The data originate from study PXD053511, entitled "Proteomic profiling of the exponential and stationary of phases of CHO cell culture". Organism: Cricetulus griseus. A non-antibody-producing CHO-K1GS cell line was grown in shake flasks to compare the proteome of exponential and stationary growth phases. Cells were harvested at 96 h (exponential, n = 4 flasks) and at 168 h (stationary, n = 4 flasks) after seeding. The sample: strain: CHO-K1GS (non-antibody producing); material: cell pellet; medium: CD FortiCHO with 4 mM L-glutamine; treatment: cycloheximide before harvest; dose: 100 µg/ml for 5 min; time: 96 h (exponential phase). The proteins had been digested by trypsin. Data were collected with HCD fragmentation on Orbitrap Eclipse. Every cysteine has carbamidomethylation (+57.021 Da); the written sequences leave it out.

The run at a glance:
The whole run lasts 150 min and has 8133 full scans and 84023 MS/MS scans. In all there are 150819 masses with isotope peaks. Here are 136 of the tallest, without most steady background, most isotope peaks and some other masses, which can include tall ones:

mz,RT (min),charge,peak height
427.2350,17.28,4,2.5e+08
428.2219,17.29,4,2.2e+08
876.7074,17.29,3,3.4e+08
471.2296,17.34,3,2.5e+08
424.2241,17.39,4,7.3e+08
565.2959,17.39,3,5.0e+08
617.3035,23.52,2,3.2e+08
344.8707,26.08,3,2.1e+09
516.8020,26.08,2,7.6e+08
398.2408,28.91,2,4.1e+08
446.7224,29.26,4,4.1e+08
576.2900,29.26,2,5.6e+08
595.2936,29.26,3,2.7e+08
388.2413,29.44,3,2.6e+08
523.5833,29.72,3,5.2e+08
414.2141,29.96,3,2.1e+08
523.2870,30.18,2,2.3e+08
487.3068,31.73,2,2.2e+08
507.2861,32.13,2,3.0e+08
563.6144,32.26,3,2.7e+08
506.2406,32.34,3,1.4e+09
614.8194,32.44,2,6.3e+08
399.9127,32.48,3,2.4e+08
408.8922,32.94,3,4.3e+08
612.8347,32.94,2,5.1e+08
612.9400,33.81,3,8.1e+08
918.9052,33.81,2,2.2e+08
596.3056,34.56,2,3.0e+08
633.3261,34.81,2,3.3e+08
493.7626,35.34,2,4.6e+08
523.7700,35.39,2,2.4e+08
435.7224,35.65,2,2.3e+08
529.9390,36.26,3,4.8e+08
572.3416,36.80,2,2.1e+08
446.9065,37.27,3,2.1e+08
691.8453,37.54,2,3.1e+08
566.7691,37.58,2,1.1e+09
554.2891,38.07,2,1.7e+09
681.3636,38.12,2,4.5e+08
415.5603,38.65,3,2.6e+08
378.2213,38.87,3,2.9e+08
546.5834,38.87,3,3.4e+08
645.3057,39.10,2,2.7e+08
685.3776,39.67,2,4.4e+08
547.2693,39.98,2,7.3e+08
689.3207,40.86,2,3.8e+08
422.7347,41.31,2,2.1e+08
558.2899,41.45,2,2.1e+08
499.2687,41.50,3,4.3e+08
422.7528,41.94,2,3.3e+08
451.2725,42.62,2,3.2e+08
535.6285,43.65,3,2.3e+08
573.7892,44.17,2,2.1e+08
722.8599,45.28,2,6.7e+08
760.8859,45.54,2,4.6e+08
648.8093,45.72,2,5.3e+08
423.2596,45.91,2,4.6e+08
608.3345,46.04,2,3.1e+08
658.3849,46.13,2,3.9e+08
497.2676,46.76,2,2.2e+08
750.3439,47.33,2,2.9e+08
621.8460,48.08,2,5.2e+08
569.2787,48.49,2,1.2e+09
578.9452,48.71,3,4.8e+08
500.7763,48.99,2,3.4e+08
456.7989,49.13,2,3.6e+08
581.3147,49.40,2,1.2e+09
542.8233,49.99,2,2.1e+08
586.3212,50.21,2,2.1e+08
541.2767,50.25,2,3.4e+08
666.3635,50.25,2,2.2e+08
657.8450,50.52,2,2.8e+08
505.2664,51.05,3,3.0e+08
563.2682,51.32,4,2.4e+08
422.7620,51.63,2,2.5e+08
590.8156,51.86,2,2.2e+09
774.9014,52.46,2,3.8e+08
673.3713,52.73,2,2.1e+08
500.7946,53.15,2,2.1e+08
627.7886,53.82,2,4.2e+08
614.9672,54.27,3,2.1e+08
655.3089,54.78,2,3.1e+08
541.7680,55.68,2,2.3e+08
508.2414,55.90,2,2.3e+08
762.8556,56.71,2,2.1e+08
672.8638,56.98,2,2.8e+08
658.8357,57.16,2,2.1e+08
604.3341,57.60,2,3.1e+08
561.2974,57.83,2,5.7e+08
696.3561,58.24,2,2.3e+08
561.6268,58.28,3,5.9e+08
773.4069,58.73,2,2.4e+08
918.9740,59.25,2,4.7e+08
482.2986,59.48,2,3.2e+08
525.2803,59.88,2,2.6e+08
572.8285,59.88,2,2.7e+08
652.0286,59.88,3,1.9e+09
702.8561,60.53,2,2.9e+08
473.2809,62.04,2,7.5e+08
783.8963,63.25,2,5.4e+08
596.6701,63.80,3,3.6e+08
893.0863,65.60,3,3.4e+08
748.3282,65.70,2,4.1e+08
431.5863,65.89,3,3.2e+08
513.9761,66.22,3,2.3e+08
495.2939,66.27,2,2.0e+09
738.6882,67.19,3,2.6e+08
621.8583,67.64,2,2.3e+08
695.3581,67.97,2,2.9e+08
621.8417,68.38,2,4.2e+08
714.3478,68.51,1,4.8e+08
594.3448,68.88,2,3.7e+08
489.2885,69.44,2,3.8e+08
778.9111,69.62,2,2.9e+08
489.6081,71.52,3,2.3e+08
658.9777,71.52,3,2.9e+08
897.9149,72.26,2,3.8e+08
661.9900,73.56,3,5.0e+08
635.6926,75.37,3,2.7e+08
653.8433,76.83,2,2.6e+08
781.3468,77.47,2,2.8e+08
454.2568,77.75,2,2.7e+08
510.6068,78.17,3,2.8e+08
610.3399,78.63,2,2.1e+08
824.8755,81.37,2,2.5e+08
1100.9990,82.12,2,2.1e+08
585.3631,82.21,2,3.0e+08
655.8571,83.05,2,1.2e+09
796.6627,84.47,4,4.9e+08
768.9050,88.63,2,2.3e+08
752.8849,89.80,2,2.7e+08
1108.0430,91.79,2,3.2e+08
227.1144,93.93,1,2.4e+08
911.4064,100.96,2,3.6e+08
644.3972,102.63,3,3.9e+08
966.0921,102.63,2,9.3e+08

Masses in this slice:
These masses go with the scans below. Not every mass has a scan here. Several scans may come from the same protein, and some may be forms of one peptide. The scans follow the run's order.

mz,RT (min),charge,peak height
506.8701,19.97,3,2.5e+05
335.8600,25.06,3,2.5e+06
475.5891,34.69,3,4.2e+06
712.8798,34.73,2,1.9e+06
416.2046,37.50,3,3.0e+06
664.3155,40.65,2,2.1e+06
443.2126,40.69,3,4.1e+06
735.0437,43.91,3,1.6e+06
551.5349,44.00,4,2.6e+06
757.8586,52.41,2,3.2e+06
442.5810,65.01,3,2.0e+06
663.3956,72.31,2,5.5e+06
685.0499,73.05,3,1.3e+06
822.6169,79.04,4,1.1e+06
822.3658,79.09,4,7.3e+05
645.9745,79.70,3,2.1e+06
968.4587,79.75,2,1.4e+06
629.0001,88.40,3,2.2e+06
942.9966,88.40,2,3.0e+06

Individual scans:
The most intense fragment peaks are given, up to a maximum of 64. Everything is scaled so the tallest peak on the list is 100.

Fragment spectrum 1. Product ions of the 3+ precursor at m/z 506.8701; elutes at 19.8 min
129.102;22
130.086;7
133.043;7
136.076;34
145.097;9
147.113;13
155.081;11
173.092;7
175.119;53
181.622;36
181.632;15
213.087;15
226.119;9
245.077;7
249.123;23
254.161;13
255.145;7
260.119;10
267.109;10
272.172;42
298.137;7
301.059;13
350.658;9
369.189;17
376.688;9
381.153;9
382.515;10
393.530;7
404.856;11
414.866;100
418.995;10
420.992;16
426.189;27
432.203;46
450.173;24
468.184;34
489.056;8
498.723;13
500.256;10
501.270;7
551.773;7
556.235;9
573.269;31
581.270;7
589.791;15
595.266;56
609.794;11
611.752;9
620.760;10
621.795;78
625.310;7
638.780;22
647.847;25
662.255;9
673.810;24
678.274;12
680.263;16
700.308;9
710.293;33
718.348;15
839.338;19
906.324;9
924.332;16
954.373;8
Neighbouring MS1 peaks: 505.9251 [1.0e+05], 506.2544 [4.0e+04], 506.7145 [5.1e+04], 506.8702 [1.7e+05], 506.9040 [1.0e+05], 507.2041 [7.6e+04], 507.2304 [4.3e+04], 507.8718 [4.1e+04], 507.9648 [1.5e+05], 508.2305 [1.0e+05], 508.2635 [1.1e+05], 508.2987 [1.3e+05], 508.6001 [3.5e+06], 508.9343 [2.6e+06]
Ranking:
- EHNSPDEDYCPR: almost certain, 99%
Explained peaks:
595.266	y4
175.119	y1
432.203	y3
272.172	y2
468.184	b4
136.076	imm. Y
710.293	y5
450.173	b4-H2O
839.338	y6
924.332	b8
680.263	b6
254.161	y2-H2O
267.109	b2
381.153	b3
906.324	b8-H2O
662.255	b6-H2O
133.043	imm. C(cam)
255.145	y2-NH3
298.137	y4++

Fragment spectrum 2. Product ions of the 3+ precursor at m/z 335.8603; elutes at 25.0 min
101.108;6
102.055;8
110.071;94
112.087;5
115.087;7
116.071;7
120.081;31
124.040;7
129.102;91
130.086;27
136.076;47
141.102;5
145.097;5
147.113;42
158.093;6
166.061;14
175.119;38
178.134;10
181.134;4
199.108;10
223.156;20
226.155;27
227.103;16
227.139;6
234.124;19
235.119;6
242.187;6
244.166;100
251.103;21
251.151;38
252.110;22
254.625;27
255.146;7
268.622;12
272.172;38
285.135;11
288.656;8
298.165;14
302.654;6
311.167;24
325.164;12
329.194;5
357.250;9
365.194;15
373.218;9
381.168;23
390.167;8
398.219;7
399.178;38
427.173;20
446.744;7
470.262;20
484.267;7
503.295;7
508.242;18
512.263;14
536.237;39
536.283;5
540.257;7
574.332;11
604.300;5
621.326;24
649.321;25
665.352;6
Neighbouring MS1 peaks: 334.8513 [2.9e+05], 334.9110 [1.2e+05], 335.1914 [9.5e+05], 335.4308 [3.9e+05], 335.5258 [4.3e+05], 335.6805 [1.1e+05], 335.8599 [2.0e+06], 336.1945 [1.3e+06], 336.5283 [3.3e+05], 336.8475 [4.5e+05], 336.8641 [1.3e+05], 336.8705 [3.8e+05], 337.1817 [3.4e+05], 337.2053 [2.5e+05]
Ranking:
- LHNFHIPK: almost certain, 99%
Explained peaks:
244.166	y2
110.071	imm. H
129.102	y1-H2O
147.113	y1
536.237	int(HNFH)
251.151	b2
399.178	int(HNF)
120.081	imm. F
226.155	y2-H2O
130.086	y1-NH3
649.321	b5
621.326	a5
223.156	a2
365.194	b3
512.263	b4
298.165	y7+++
325.164	b5++
357.250	y3
484.267	a4
446.744	y7++
398.219	int(FHI)
101.108	imm. K
227.139	y2-NH3

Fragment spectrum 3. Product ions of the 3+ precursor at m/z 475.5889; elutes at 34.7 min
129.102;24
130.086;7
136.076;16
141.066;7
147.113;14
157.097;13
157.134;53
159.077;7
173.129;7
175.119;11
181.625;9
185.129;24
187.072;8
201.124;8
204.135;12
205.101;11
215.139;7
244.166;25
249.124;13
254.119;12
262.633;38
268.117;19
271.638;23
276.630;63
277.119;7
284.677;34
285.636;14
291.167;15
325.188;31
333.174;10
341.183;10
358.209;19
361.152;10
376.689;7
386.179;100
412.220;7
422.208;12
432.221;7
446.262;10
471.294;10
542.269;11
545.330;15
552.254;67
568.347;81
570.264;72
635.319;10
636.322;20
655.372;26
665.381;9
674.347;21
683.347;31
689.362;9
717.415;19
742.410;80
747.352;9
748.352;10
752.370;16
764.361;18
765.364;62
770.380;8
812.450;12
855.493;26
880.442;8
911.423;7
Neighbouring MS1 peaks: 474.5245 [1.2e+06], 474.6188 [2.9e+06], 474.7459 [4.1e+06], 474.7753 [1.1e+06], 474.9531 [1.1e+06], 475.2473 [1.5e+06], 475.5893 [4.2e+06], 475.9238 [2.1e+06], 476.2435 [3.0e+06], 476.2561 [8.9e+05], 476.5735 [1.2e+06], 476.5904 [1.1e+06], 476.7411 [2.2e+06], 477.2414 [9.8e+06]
Ranking:
- RDNPSLSSPLNPK: almost certain, 99%
Explained peaks:
386.179	b3
568.347	y5
742.410	y7
570.264	b5
552.254	b5-H2O
276.630	b5-H2O++
284.677	y5++
325.188	int(PLN)
683.347	b6
655.372	y6
855.493	y8
244.166	y2
129.102	y1-H2O
358.209	y3
752.370	b7-H2O
147.113	y1
285.636	b5++
542.269	a5
333.174	b6-H2O++
341.183	y3-NH3
471.294	y4
201.124	int(SL)
770.380	b7
376.689	b7-H2O++
173.129	int(SL-CO)
277.119	b5-NH3++
130.086	y1-NH3
412.220	int(NPSL)
Probable second peptide in the scan: ALENVMSGK, charge 2, m/z 474.75; its peaks: b2 185.129, y2 204.135, y3 291.167, y4 422.208, y6 635.319, y7 764.361

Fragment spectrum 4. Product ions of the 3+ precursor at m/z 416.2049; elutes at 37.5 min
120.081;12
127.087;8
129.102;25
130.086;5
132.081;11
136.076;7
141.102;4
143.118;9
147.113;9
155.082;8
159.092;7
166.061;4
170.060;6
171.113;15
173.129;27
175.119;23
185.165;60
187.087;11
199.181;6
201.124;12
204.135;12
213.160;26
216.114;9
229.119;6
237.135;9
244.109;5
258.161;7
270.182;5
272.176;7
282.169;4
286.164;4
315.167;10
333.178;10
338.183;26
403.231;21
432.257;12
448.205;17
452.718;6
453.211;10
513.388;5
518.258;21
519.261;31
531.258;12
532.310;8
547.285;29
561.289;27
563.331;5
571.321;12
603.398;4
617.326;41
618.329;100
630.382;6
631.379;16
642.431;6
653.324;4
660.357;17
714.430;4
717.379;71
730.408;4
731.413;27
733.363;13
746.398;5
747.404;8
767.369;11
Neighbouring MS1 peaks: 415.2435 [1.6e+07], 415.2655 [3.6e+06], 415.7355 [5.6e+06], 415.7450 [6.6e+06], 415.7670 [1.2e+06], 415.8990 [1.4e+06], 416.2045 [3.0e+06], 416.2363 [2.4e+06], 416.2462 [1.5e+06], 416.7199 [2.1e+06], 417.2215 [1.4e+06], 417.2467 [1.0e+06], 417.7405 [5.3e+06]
Ranking:
- GWVHNSIDYR: highly likely, 90%
Explained peaks:
338.183	y2
175.119	y1
767.369	y6
453.211	y3
216.114	a2
159.092	imm. W
136.076	imm. Y
452.718	y7++
244.109	b2
653.324	y5

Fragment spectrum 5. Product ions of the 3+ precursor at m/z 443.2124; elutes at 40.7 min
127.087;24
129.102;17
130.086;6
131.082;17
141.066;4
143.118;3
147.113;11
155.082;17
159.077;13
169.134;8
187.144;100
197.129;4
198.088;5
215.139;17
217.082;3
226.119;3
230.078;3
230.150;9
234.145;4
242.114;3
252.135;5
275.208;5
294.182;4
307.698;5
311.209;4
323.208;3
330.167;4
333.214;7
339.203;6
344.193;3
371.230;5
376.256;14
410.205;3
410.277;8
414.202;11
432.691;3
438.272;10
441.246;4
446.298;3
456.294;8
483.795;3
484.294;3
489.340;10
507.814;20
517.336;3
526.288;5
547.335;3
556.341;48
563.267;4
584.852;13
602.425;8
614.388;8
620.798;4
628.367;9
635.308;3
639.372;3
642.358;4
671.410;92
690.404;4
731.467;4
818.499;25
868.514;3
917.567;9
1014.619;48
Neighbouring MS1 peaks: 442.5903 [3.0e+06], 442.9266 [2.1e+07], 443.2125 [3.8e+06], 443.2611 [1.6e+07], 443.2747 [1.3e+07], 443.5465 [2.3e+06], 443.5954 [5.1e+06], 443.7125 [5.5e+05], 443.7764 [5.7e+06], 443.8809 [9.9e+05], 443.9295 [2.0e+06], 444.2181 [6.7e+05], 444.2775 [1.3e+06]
Ranking:
- SPEEHLEEVMK: highly likely, 90%
Explained peaks:
129.102	y1-H2O
414.202	y10+++
147.113	y1
130.086	y1-NH3
620.798	y10++
563.267	y9-H2O++
635.308	y5
Probable second peptide in the scan: TIGPALVSK, charge 2, m/z 443.27; its peaks: b2 215.139, y2 234.145, y3 333.214, y4 446.298, y5 517.336, y6 614.388, y7 671.410

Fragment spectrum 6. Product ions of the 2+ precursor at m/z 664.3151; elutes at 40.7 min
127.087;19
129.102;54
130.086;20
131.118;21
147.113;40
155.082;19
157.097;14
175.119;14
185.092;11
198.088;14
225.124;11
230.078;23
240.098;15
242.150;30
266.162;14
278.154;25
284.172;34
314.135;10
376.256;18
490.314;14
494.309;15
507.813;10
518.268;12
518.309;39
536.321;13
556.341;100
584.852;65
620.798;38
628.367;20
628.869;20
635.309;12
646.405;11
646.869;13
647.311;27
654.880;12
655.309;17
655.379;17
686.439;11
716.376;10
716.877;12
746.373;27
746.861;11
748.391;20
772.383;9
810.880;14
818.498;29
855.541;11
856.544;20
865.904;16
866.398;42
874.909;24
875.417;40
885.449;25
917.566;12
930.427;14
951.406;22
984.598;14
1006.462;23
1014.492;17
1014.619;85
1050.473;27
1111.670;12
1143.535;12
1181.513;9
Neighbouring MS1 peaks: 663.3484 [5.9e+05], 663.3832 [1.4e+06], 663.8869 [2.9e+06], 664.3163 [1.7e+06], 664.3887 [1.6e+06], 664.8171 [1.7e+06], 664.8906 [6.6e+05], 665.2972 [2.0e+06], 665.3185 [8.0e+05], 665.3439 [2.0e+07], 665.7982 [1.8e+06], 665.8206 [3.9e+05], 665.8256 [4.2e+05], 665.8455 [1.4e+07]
Same neutral mass as scan 5, in a different charge state and at about the same time. The peaks in common include scan 5's y1, y5 and y10++.
Ranking:
- SPEEHLEEVMK: almost certain, 99%
Explained peaks:
129.102	y1-H2O
147.113	y1
620.798	y10++
1050.473	b9
885.449	y7
278.154	y2
951.406	b8
748.391	y6
130.086	y1-NH3
655.309	parent-H2O++
1014.492	y8
157.097	a2
1143.535	y9
635.309	y5
185.092	b2
314.135	b3
1181.513	b10
Probable second peptide in the scan: LQQELEDKMEVEQQSR, charge 3, m/z 663.99; its peaks: y1 175.119, b2 242.150, y4 518.268, y5 647.311, y7 875.417, y8 1006.462

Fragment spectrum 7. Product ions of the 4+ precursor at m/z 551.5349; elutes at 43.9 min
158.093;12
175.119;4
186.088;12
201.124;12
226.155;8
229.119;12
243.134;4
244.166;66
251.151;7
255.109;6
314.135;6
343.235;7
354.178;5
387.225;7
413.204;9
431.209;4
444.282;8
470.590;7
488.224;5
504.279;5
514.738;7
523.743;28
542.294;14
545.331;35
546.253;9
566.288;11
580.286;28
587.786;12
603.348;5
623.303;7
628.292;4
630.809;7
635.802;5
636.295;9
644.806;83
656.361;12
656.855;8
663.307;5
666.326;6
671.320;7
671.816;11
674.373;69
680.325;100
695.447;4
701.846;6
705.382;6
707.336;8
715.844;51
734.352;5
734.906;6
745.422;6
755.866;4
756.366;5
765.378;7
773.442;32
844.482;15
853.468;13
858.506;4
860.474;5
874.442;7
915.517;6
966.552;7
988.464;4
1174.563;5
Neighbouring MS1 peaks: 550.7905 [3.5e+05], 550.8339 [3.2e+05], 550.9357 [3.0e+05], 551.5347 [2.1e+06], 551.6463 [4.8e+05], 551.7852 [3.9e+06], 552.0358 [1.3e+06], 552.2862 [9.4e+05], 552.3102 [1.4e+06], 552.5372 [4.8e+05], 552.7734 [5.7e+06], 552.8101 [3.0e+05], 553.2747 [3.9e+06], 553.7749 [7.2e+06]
Ranking:
- NASVNAHHGSALEAAVETTVPK: almost certain, 99%
Explained peaks:
680.325	b14++
644.806	b13++
674.373	y6
244.166	y2
715.844	b15++
545.331	y5
773.442	y7
523.743	b11++
580.286	b12++
844.482	y8
229.119	int(VE)
201.124	int(TV)
158.093	a2
656.361	y6-H2O
186.088	b2
671.816	b14-NH3++
636.295	b13-NH3++
707.336	b15-NH3++
444.282	y4
226.155	y2-H2O
343.235	y3
514.738	b11-H2O++
765.378	b16++
387.225	y7++
671.320	b14-H2O++
915.517	y9
255.109	b3-H2O
488.224	b10++
756.366	b16-H2O++
635.802	b13-H2O++
354.178	b4-H2O
243.134	int(LE)

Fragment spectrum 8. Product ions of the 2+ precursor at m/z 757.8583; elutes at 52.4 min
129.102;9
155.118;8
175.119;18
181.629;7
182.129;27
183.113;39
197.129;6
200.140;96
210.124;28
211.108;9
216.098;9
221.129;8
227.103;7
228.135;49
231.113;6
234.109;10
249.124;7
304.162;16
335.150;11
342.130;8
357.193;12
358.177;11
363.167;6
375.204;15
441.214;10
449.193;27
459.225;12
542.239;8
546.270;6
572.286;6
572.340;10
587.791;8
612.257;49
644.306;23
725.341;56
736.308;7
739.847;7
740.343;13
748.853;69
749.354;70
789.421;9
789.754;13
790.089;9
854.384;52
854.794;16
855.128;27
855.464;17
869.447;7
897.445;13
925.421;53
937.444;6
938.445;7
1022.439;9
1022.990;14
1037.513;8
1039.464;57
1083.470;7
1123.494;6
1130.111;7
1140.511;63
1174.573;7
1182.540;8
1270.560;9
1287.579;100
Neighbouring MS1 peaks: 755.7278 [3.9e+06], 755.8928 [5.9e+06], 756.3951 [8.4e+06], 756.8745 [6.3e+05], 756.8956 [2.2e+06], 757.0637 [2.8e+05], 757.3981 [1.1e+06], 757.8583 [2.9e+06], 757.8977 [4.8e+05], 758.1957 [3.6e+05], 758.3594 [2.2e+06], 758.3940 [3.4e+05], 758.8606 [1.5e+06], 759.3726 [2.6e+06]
Ranking:
- QVFTNAELYNCR: almost certain, 99%
Explained peaks:
1287.579	y10
200.140	a2
749.354	parent-H2O++ 13C
748.853	parent-H2O++
1140.511	y9
1039.464	y8
725.341	y5
925.421	y7
854.384	y6
228.135	b2
612.257	y4
210.124	b2-H2O
449.193	y3
175.119	y1
375.204	b3
357.193	b3-H2O
459.225	b4-NH3
358.177	b3-NH3
335.150	y2
1270.560	y10-NH3
1022.439	y8-NH3
211.108	b2-NH3
216.098	int(TN)
221.129	int(FT-CO)
249.124	int(FT)
363.167	int(FTN)
572.286	b5-H2O
1123.494	y9-NH3
231.113	int(FT-H2O)

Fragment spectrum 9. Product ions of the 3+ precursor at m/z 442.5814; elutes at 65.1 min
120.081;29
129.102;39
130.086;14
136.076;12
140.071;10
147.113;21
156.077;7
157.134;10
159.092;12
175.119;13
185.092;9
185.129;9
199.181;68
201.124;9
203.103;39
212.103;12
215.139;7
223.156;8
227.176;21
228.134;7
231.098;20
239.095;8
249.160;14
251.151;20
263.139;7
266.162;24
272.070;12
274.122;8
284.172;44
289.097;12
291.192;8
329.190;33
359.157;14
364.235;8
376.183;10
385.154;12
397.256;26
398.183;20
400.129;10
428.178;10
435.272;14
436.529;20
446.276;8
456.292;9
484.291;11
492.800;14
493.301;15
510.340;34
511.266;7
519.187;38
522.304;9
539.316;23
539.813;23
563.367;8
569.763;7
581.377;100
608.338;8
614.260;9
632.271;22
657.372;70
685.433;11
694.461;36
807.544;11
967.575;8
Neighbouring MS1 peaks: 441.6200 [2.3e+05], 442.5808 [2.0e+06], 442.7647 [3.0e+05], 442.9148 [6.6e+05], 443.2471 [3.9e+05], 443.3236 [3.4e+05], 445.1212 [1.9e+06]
Ranking:
- TEQCLLALLHK: almost certain, 99%
Explained peaks:
581.377	y5
199.181	int(LL-CO)
284.172	y2
129.102	y1-H2O
203.103	a2
519.187	b4
694.461	y6
510.340	y4
397.256	y3
266.162	y2-H2O
539.813	y9-NH3++
632.271	b5
147.113	y1
227.176	int(LL)
251.151	int(LH)
231.098	b2
359.157	b3
435.272	int(ALLH)
130.086	y1-NH3
289.097	int(QC)
807.544	y7
484.291	y8++
157.134	int(LA-CO)
614.260	b5-H2O
185.129	int(LA)
967.575	y8
364.235	int(LLH)
223.156	int(LH-CO)
291.192	y5++
274.122	int(CL)

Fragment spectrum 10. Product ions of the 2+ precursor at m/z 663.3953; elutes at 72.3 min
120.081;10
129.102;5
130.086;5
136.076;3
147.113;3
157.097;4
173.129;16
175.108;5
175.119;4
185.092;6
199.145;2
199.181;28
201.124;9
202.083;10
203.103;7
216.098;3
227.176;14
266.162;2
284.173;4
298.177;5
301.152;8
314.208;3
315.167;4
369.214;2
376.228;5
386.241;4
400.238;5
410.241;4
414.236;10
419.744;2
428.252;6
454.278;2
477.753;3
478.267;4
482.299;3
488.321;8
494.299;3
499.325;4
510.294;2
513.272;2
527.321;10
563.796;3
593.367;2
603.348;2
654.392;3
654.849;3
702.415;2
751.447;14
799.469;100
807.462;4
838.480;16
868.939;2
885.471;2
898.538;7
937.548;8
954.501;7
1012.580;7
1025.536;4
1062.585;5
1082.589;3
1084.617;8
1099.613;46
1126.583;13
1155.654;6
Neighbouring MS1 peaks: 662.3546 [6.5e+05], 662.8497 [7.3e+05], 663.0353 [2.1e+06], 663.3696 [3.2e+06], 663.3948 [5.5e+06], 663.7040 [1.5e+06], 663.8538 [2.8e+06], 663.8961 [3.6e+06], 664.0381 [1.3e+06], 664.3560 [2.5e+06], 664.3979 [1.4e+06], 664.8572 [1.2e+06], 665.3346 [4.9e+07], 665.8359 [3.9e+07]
Ranking:
- IISNVPVDSLIR: almost certain, 99%
Explained peaks:
799.469	y7
1099.613	y10
199.181	a2
173.129	int(IS-CO)
227.176	b2
414.236	int(ISNV)
202.083	int(SN)
527.321	b5
201.124	int(IS)
488.321	y4
301.152	int(SNV)
1012.580	y9
898.538	y8
428.252	b4
400.238	y7++
410.241	b4-H2O
499.325	a5
175.119	y1
315.167	int(ISN)
1082.589	y10-NH3
314.208	b3
654.392	parent-H2O++
603.348	y5
510.294	b5-NH3
702.415	y6
Probable second peptide in the scan: TTLSTGGTLAFVSPSLAVHK, charge 3, m/z 663.04; its peaks: y1 147.113, b2 203.103, y2 284.173, y4 454.278, y7 751.447, y8 838.480, y9 937.548, y10 1084.617, y11 1155.654

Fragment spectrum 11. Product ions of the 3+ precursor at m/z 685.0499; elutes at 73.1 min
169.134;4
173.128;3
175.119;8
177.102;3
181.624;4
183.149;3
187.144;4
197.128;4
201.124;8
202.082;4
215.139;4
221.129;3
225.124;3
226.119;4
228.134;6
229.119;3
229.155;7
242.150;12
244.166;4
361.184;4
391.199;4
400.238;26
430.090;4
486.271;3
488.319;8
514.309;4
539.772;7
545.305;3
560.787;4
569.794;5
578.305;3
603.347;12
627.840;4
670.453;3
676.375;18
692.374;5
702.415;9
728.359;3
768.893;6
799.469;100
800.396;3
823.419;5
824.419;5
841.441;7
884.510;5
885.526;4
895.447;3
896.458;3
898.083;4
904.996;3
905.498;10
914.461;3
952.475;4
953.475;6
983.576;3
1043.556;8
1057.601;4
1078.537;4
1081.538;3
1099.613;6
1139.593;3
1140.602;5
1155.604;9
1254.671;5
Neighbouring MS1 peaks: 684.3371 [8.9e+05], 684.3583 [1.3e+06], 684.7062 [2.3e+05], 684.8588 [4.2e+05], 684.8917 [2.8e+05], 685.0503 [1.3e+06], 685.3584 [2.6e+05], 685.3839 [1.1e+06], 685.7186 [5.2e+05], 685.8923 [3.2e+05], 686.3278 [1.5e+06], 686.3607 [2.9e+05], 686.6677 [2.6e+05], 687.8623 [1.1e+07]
Against scan 10, this peptide measures about 727.35 Da heavier. The peaks in common include scan 10's y1, y4, y5, y6, y7, y7++ and y10. Shifted by that mass: that scan's b4 to 1155.604 (b10 here), b5 to 1254.671 (b11 here).
Ranking:
- LQNEDKIISNVPVDSLIR: almost certain, 99%
Explained peaks:
799.469	y7
400.238	y7++
603.347	y5
242.150	b2
702.415	y6
1155.604	b10
175.119	y1
488.319	y4
201.124	int(IS)
841.441	b7
1099.613	y10
824.419	b7-NH3
1254.671	b11
569.794	b10-NH3++
197.128	int(VP)
169.134	int(VP-CO)
202.082	int(SN)
627.840	b11++
173.128	int(IS-CO)
728.359	b6
225.124	b2-NH3
578.305	b10++

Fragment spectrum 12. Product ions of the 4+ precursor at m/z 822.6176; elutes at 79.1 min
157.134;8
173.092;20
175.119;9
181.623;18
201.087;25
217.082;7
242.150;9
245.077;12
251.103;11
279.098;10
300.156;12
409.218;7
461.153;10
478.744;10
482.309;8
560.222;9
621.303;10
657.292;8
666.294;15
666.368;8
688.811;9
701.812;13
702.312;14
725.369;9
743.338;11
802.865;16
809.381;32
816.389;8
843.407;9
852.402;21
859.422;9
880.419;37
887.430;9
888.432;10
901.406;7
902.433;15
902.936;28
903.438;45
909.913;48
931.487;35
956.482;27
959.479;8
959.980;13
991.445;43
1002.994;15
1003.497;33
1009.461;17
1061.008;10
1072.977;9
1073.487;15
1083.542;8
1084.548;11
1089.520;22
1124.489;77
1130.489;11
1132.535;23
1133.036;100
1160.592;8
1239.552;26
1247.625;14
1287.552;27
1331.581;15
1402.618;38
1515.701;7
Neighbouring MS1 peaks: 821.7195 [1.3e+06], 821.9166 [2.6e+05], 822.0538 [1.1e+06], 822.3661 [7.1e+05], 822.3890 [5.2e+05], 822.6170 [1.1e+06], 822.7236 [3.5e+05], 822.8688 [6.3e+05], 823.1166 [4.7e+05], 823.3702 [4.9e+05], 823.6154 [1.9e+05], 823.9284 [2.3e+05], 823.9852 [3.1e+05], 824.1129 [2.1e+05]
Ranking:
- EPVTRDEAEDYYDVIDHPMDFQTMQNK isolated at M+1: highly likely, 90%
Explained peaks:
1124.489	b10-H2O
909.913	y15++
991.445	y16++
880.419	b8-H2O
809.381	b7-H2O
1287.552	b11-H2O
1239.552	y10
852.402	y14++
1009.461	b9-H2O
802.865	y13++
1073.487	b18++ 13C
1130.489	y18++
621.303	y5
1072.977	b18++
688.811	y11++
901.406	y15-NH3++

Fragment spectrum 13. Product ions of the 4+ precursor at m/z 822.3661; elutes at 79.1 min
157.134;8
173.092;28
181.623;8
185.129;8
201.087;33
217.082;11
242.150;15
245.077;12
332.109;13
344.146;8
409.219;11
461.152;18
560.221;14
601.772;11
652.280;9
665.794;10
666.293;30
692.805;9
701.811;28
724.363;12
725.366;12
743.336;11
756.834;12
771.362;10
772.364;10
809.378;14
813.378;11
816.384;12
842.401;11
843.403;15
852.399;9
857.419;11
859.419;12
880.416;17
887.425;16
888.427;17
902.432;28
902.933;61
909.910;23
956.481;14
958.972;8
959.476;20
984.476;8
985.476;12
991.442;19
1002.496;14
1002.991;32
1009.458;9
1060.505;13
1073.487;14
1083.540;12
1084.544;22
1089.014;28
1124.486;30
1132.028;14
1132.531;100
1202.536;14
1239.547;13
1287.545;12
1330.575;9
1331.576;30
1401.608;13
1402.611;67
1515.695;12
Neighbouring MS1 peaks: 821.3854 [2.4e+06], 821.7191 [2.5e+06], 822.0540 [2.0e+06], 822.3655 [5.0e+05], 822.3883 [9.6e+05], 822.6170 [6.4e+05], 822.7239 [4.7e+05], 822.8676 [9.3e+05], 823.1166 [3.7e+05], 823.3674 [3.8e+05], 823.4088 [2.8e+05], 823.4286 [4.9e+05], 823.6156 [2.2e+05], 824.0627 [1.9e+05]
Ranking:
- EPVTRDEAEDYYDVIDHPMDFQTMQNK: about even, 60%
Explained peaks:
1124.486	b10-H2O
909.910	y15++
991.442	y16++
880.416	b8-H2O
843.403	y14-H2O++
809.378	b7-H2O
1239.547	y10
1287.545	b11-H2O
1009.458	b9-H2O
852.399	y14++

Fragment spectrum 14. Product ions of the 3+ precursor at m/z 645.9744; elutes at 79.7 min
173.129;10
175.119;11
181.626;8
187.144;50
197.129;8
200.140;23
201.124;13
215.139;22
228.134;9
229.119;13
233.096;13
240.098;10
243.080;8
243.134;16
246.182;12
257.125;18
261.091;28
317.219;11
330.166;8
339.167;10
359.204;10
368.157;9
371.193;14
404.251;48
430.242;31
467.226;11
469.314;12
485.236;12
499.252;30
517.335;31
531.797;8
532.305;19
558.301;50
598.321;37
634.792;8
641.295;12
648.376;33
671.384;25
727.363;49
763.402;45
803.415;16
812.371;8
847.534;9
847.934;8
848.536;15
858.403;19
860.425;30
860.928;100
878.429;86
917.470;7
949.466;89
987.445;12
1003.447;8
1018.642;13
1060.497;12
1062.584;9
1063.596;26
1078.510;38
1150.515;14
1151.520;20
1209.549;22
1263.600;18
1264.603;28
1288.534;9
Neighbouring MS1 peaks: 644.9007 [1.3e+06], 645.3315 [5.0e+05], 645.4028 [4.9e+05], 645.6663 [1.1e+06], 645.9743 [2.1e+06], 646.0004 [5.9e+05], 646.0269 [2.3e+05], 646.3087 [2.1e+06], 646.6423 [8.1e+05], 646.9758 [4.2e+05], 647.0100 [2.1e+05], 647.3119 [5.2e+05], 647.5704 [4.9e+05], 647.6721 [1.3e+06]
Ranking:
- IEQQVEMEADDMISAVK: almost certain, 99%
Explained peaks:
949.466	y9
878.429	y8
727.363	b6
404.251	y4
763.402	y7
1078.510	y10
598.321	b5
648.376	y6
517.335	y5
499.252	b4
860.425	y8-H2O
261.091	int(EM)
200.140	int(QV-CO)
1209.549	y11
215.139	a2
858.403	b7
257.125	int(QQ)
243.134	b2
371.193	b3
233.096	int(EM-CO)
201.124	int(IS)
229.119	int(VE)
485.236	int(EQQV)
1060.497	y10-H2O
246.182	y2
987.445	b8
317.219	y3
173.129	int(IS-CO)
228.134	int(QV)
1288.534	b11
243.080	int(EM-H2O)

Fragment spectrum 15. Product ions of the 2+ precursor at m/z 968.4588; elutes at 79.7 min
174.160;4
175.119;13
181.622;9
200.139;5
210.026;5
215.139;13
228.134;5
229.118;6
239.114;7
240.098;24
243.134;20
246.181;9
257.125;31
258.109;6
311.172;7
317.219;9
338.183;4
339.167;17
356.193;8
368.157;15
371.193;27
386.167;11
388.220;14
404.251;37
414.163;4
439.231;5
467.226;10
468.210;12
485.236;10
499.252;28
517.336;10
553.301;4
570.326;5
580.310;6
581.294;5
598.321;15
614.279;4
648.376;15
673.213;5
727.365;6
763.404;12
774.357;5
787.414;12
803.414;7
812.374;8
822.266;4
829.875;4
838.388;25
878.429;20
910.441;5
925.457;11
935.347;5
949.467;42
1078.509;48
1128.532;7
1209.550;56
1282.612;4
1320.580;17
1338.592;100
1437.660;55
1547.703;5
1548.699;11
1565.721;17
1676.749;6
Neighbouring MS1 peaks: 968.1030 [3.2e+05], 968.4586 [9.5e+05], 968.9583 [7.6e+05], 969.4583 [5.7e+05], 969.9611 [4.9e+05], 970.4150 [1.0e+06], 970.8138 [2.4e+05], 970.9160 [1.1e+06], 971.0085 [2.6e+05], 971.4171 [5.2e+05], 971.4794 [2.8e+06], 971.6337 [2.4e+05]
Same neutral mass as scan 14, in a different charge state and at about the same time. Shared peaks include scan 14's y4, y5, y6, y7, y8, y9, y10 and y11.
Ranking:
- IEQQVEMEADDMISAVK: almost certain, 99%
Explained peaks:
1338.592	y12
1209.550	y11
1437.660	y13
1078.509	y10
949.467	y9
404.251	y4
257.125	int(QQ)
499.252	b4
371.193	b3
838.388	y15-H2O++
240.098	int(EQ-H2O)
878.429	y8
243.134	b2
1320.580	y12-H2O
1565.721	y14
598.321	b5
648.376	y6
368.157	int(EQQ-H2O)
215.139	a2
763.404	y7
386.167	int(EQQ)
1548.699	y14-NH3
517.336	y5
485.236	int(EQQV)
246.181	y2
317.219	y3
356.193	int(QQV)
727.365	b6
580.310	b5-H2O
258.109	int(EQ)
229.118	int(VE)
1676.749	y15-NH3
774.357	y14-H2O++
1547.703	y14-H2O
228.134	int(QV)
581.294	b5-NH3
200.139	int(QV-CO)
570.326	a5

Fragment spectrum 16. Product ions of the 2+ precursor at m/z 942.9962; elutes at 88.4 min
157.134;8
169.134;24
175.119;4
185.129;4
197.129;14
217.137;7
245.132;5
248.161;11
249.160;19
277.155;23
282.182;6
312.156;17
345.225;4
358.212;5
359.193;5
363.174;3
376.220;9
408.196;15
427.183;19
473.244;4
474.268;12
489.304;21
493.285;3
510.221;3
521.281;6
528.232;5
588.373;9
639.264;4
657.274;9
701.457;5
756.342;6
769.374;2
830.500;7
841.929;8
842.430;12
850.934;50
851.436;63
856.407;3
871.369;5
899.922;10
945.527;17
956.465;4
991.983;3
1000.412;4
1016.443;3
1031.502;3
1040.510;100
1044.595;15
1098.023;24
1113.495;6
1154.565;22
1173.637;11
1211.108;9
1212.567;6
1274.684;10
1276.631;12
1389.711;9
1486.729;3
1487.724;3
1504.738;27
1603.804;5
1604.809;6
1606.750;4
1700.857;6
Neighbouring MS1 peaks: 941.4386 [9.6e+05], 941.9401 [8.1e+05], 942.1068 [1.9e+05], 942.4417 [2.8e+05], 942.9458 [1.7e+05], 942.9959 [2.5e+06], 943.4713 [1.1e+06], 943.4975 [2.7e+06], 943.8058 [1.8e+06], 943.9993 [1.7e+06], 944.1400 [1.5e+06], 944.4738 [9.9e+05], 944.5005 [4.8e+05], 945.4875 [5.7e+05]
Ranking:
- ALPVDDTEVDELVLQTK: almost certain, 99%
Explained peaks:
851.436	y15++ 13C
850.934	y15++
1504.738	y13
489.304	y4
427.183	int(PVDD)
312.156	int(PVD)
945.527	y8
1044.595	y9
842.430	y15-H2O++ 13C
248.161	y2
1173.637	y10
1274.684	y11
376.220	y3
588.373	y5
657.274	int(PVDDTE)
1389.711	y12
841.929	y15-H2O++
157.134	a2
830.500	y7
282.182	b3
1604.809	y14 13C
1700.857	y15
358.212	y3-H2O
528.232	int(PVDDT)
1603.804	y14
701.457	y6
359.193	y3-NH3
185.129	b2
1487.724	y13-NH3
1486.729	y13-H2O
Probable second peptide in the scan: YIMILDPAISSSGPAGSYRPYDEGLR, charge 3, m/z 943.47; its peaks: y1 175.119, b2 277.155, y3 345.225, b3 408.196, y4 474.268, b4 521.281

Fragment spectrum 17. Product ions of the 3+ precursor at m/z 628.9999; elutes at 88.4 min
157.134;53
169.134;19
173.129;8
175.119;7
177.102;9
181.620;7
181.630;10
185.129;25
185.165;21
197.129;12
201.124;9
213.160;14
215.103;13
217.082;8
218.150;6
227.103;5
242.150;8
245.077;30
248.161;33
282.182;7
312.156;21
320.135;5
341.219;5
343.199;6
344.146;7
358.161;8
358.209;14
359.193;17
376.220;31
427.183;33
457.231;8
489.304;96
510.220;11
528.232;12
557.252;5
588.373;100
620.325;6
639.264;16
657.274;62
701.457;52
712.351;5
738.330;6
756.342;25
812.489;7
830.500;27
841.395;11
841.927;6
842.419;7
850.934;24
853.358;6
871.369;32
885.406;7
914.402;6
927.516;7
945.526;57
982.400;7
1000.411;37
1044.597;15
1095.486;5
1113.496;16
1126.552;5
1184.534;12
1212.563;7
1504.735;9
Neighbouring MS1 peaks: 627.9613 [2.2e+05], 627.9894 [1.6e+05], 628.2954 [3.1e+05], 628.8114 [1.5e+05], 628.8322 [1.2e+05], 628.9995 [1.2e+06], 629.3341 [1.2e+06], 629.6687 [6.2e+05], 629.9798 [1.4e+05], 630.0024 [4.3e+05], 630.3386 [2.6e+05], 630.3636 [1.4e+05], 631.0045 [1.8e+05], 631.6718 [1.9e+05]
Same neutral mass as scan 16, in a different charge state and at about the same time. Recurring here: that scan's y4, y5, y6, y7, y8, y9, y13 and y15++.
Ranking:
- ALPVDDTEVDELVLQTK: almost certain, 99%
Explained peaks:
588.373	y5
489.304	y4
657.274	int(PVDDTE)
945.526	y8
157.134	a2
701.457	y6
248.161	y2
427.183	int(PVDD)
376.220	y3
245.077	int(DE)
830.500	y7
185.129	b2
850.934	y15++
312.156	int(PVD)
185.165	int(LV-CO)
169.134	int(PV-CO)
359.193	y3-NH3
1044.597	y9
358.209	y3-H2O
213.160	int(LV)
215.103	int(VD)
197.129	int(PV)
528.232	int(PVDDT)
1184.534	b11
841.395	b8
1504.735	y13
242.150	int(LQ)
217.082	int(DT)
358.161	int(DEL)
457.231	int(VDEL)
842.419	y15-NH3++
282.182	b3
344.146	int(EVD)
812.489	y7-H2O
927.516	y8-H2O
343.199	int(LQT)
841.927	y15-H2O++
341.219	int(VLQ)
712.351	b7

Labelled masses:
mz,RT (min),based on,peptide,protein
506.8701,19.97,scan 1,EHNSPDEDYCPR,Baz1b
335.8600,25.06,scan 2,LHNFHIPK,Baz1b
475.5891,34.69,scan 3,RDNPSLSSPLNPK,Baz1b
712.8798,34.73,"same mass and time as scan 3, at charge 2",RDNPSLSSPLNPK,Baz1b
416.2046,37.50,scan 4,GWVHNSIDYR,Baz1b
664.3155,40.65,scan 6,SPEEHLEEVMK,Baz1b
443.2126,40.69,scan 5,SPEEHLEEVMK,Baz1b
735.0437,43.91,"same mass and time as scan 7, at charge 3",NASVNAHHGSALEAAVETTVPK,Baz1b
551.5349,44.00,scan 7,NASVNAHHGSALEAAVETTVPK,Baz1b
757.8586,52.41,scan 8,QVFTNAELYNCR,Baz1b
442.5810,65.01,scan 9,TEQCLLALLHK,Baz1b
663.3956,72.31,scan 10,IISNVPVDSLIR,Baz1b
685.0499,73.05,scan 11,LQNEDKIISNVPVDSLIR,Baz1b
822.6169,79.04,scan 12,EPVTRDEAEDYYDVIDHPMDFQTMQNK isolated at M+1,Baz1b
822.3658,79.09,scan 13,EPVTRDEAEDYYDVIDHPMDFQTMQNK (uncertain),"Baz1b, if the peptide is right"
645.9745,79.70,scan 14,IEQQVEMEADDMISAVK,Baz1b
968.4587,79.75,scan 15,IEQQVEMEADDMISAVK,Baz1b
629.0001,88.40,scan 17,ALPVDDTEVDELVLQTK,Baz1b
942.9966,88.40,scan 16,ALPVDDTEVDELVLQTK,Baz1b

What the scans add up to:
- Scans 1, 2, 3, 4, 5, 6, 7, 8, 9, 10, 11, 12, 14, 15, 16 and 17: 13 peptides of Tyrosine-protein kinase BAZ1B (Baz1b, A0A8C2QBZ6). These scans cover residues 226-243, 323-335, 361-371, 378-385, 826-842, 926-935, 942-953, 962-983, 1316-1332, 1363-1389, 1407-1418 and 1429-1439 of its 1480 residues. Scan 13 may belong here too.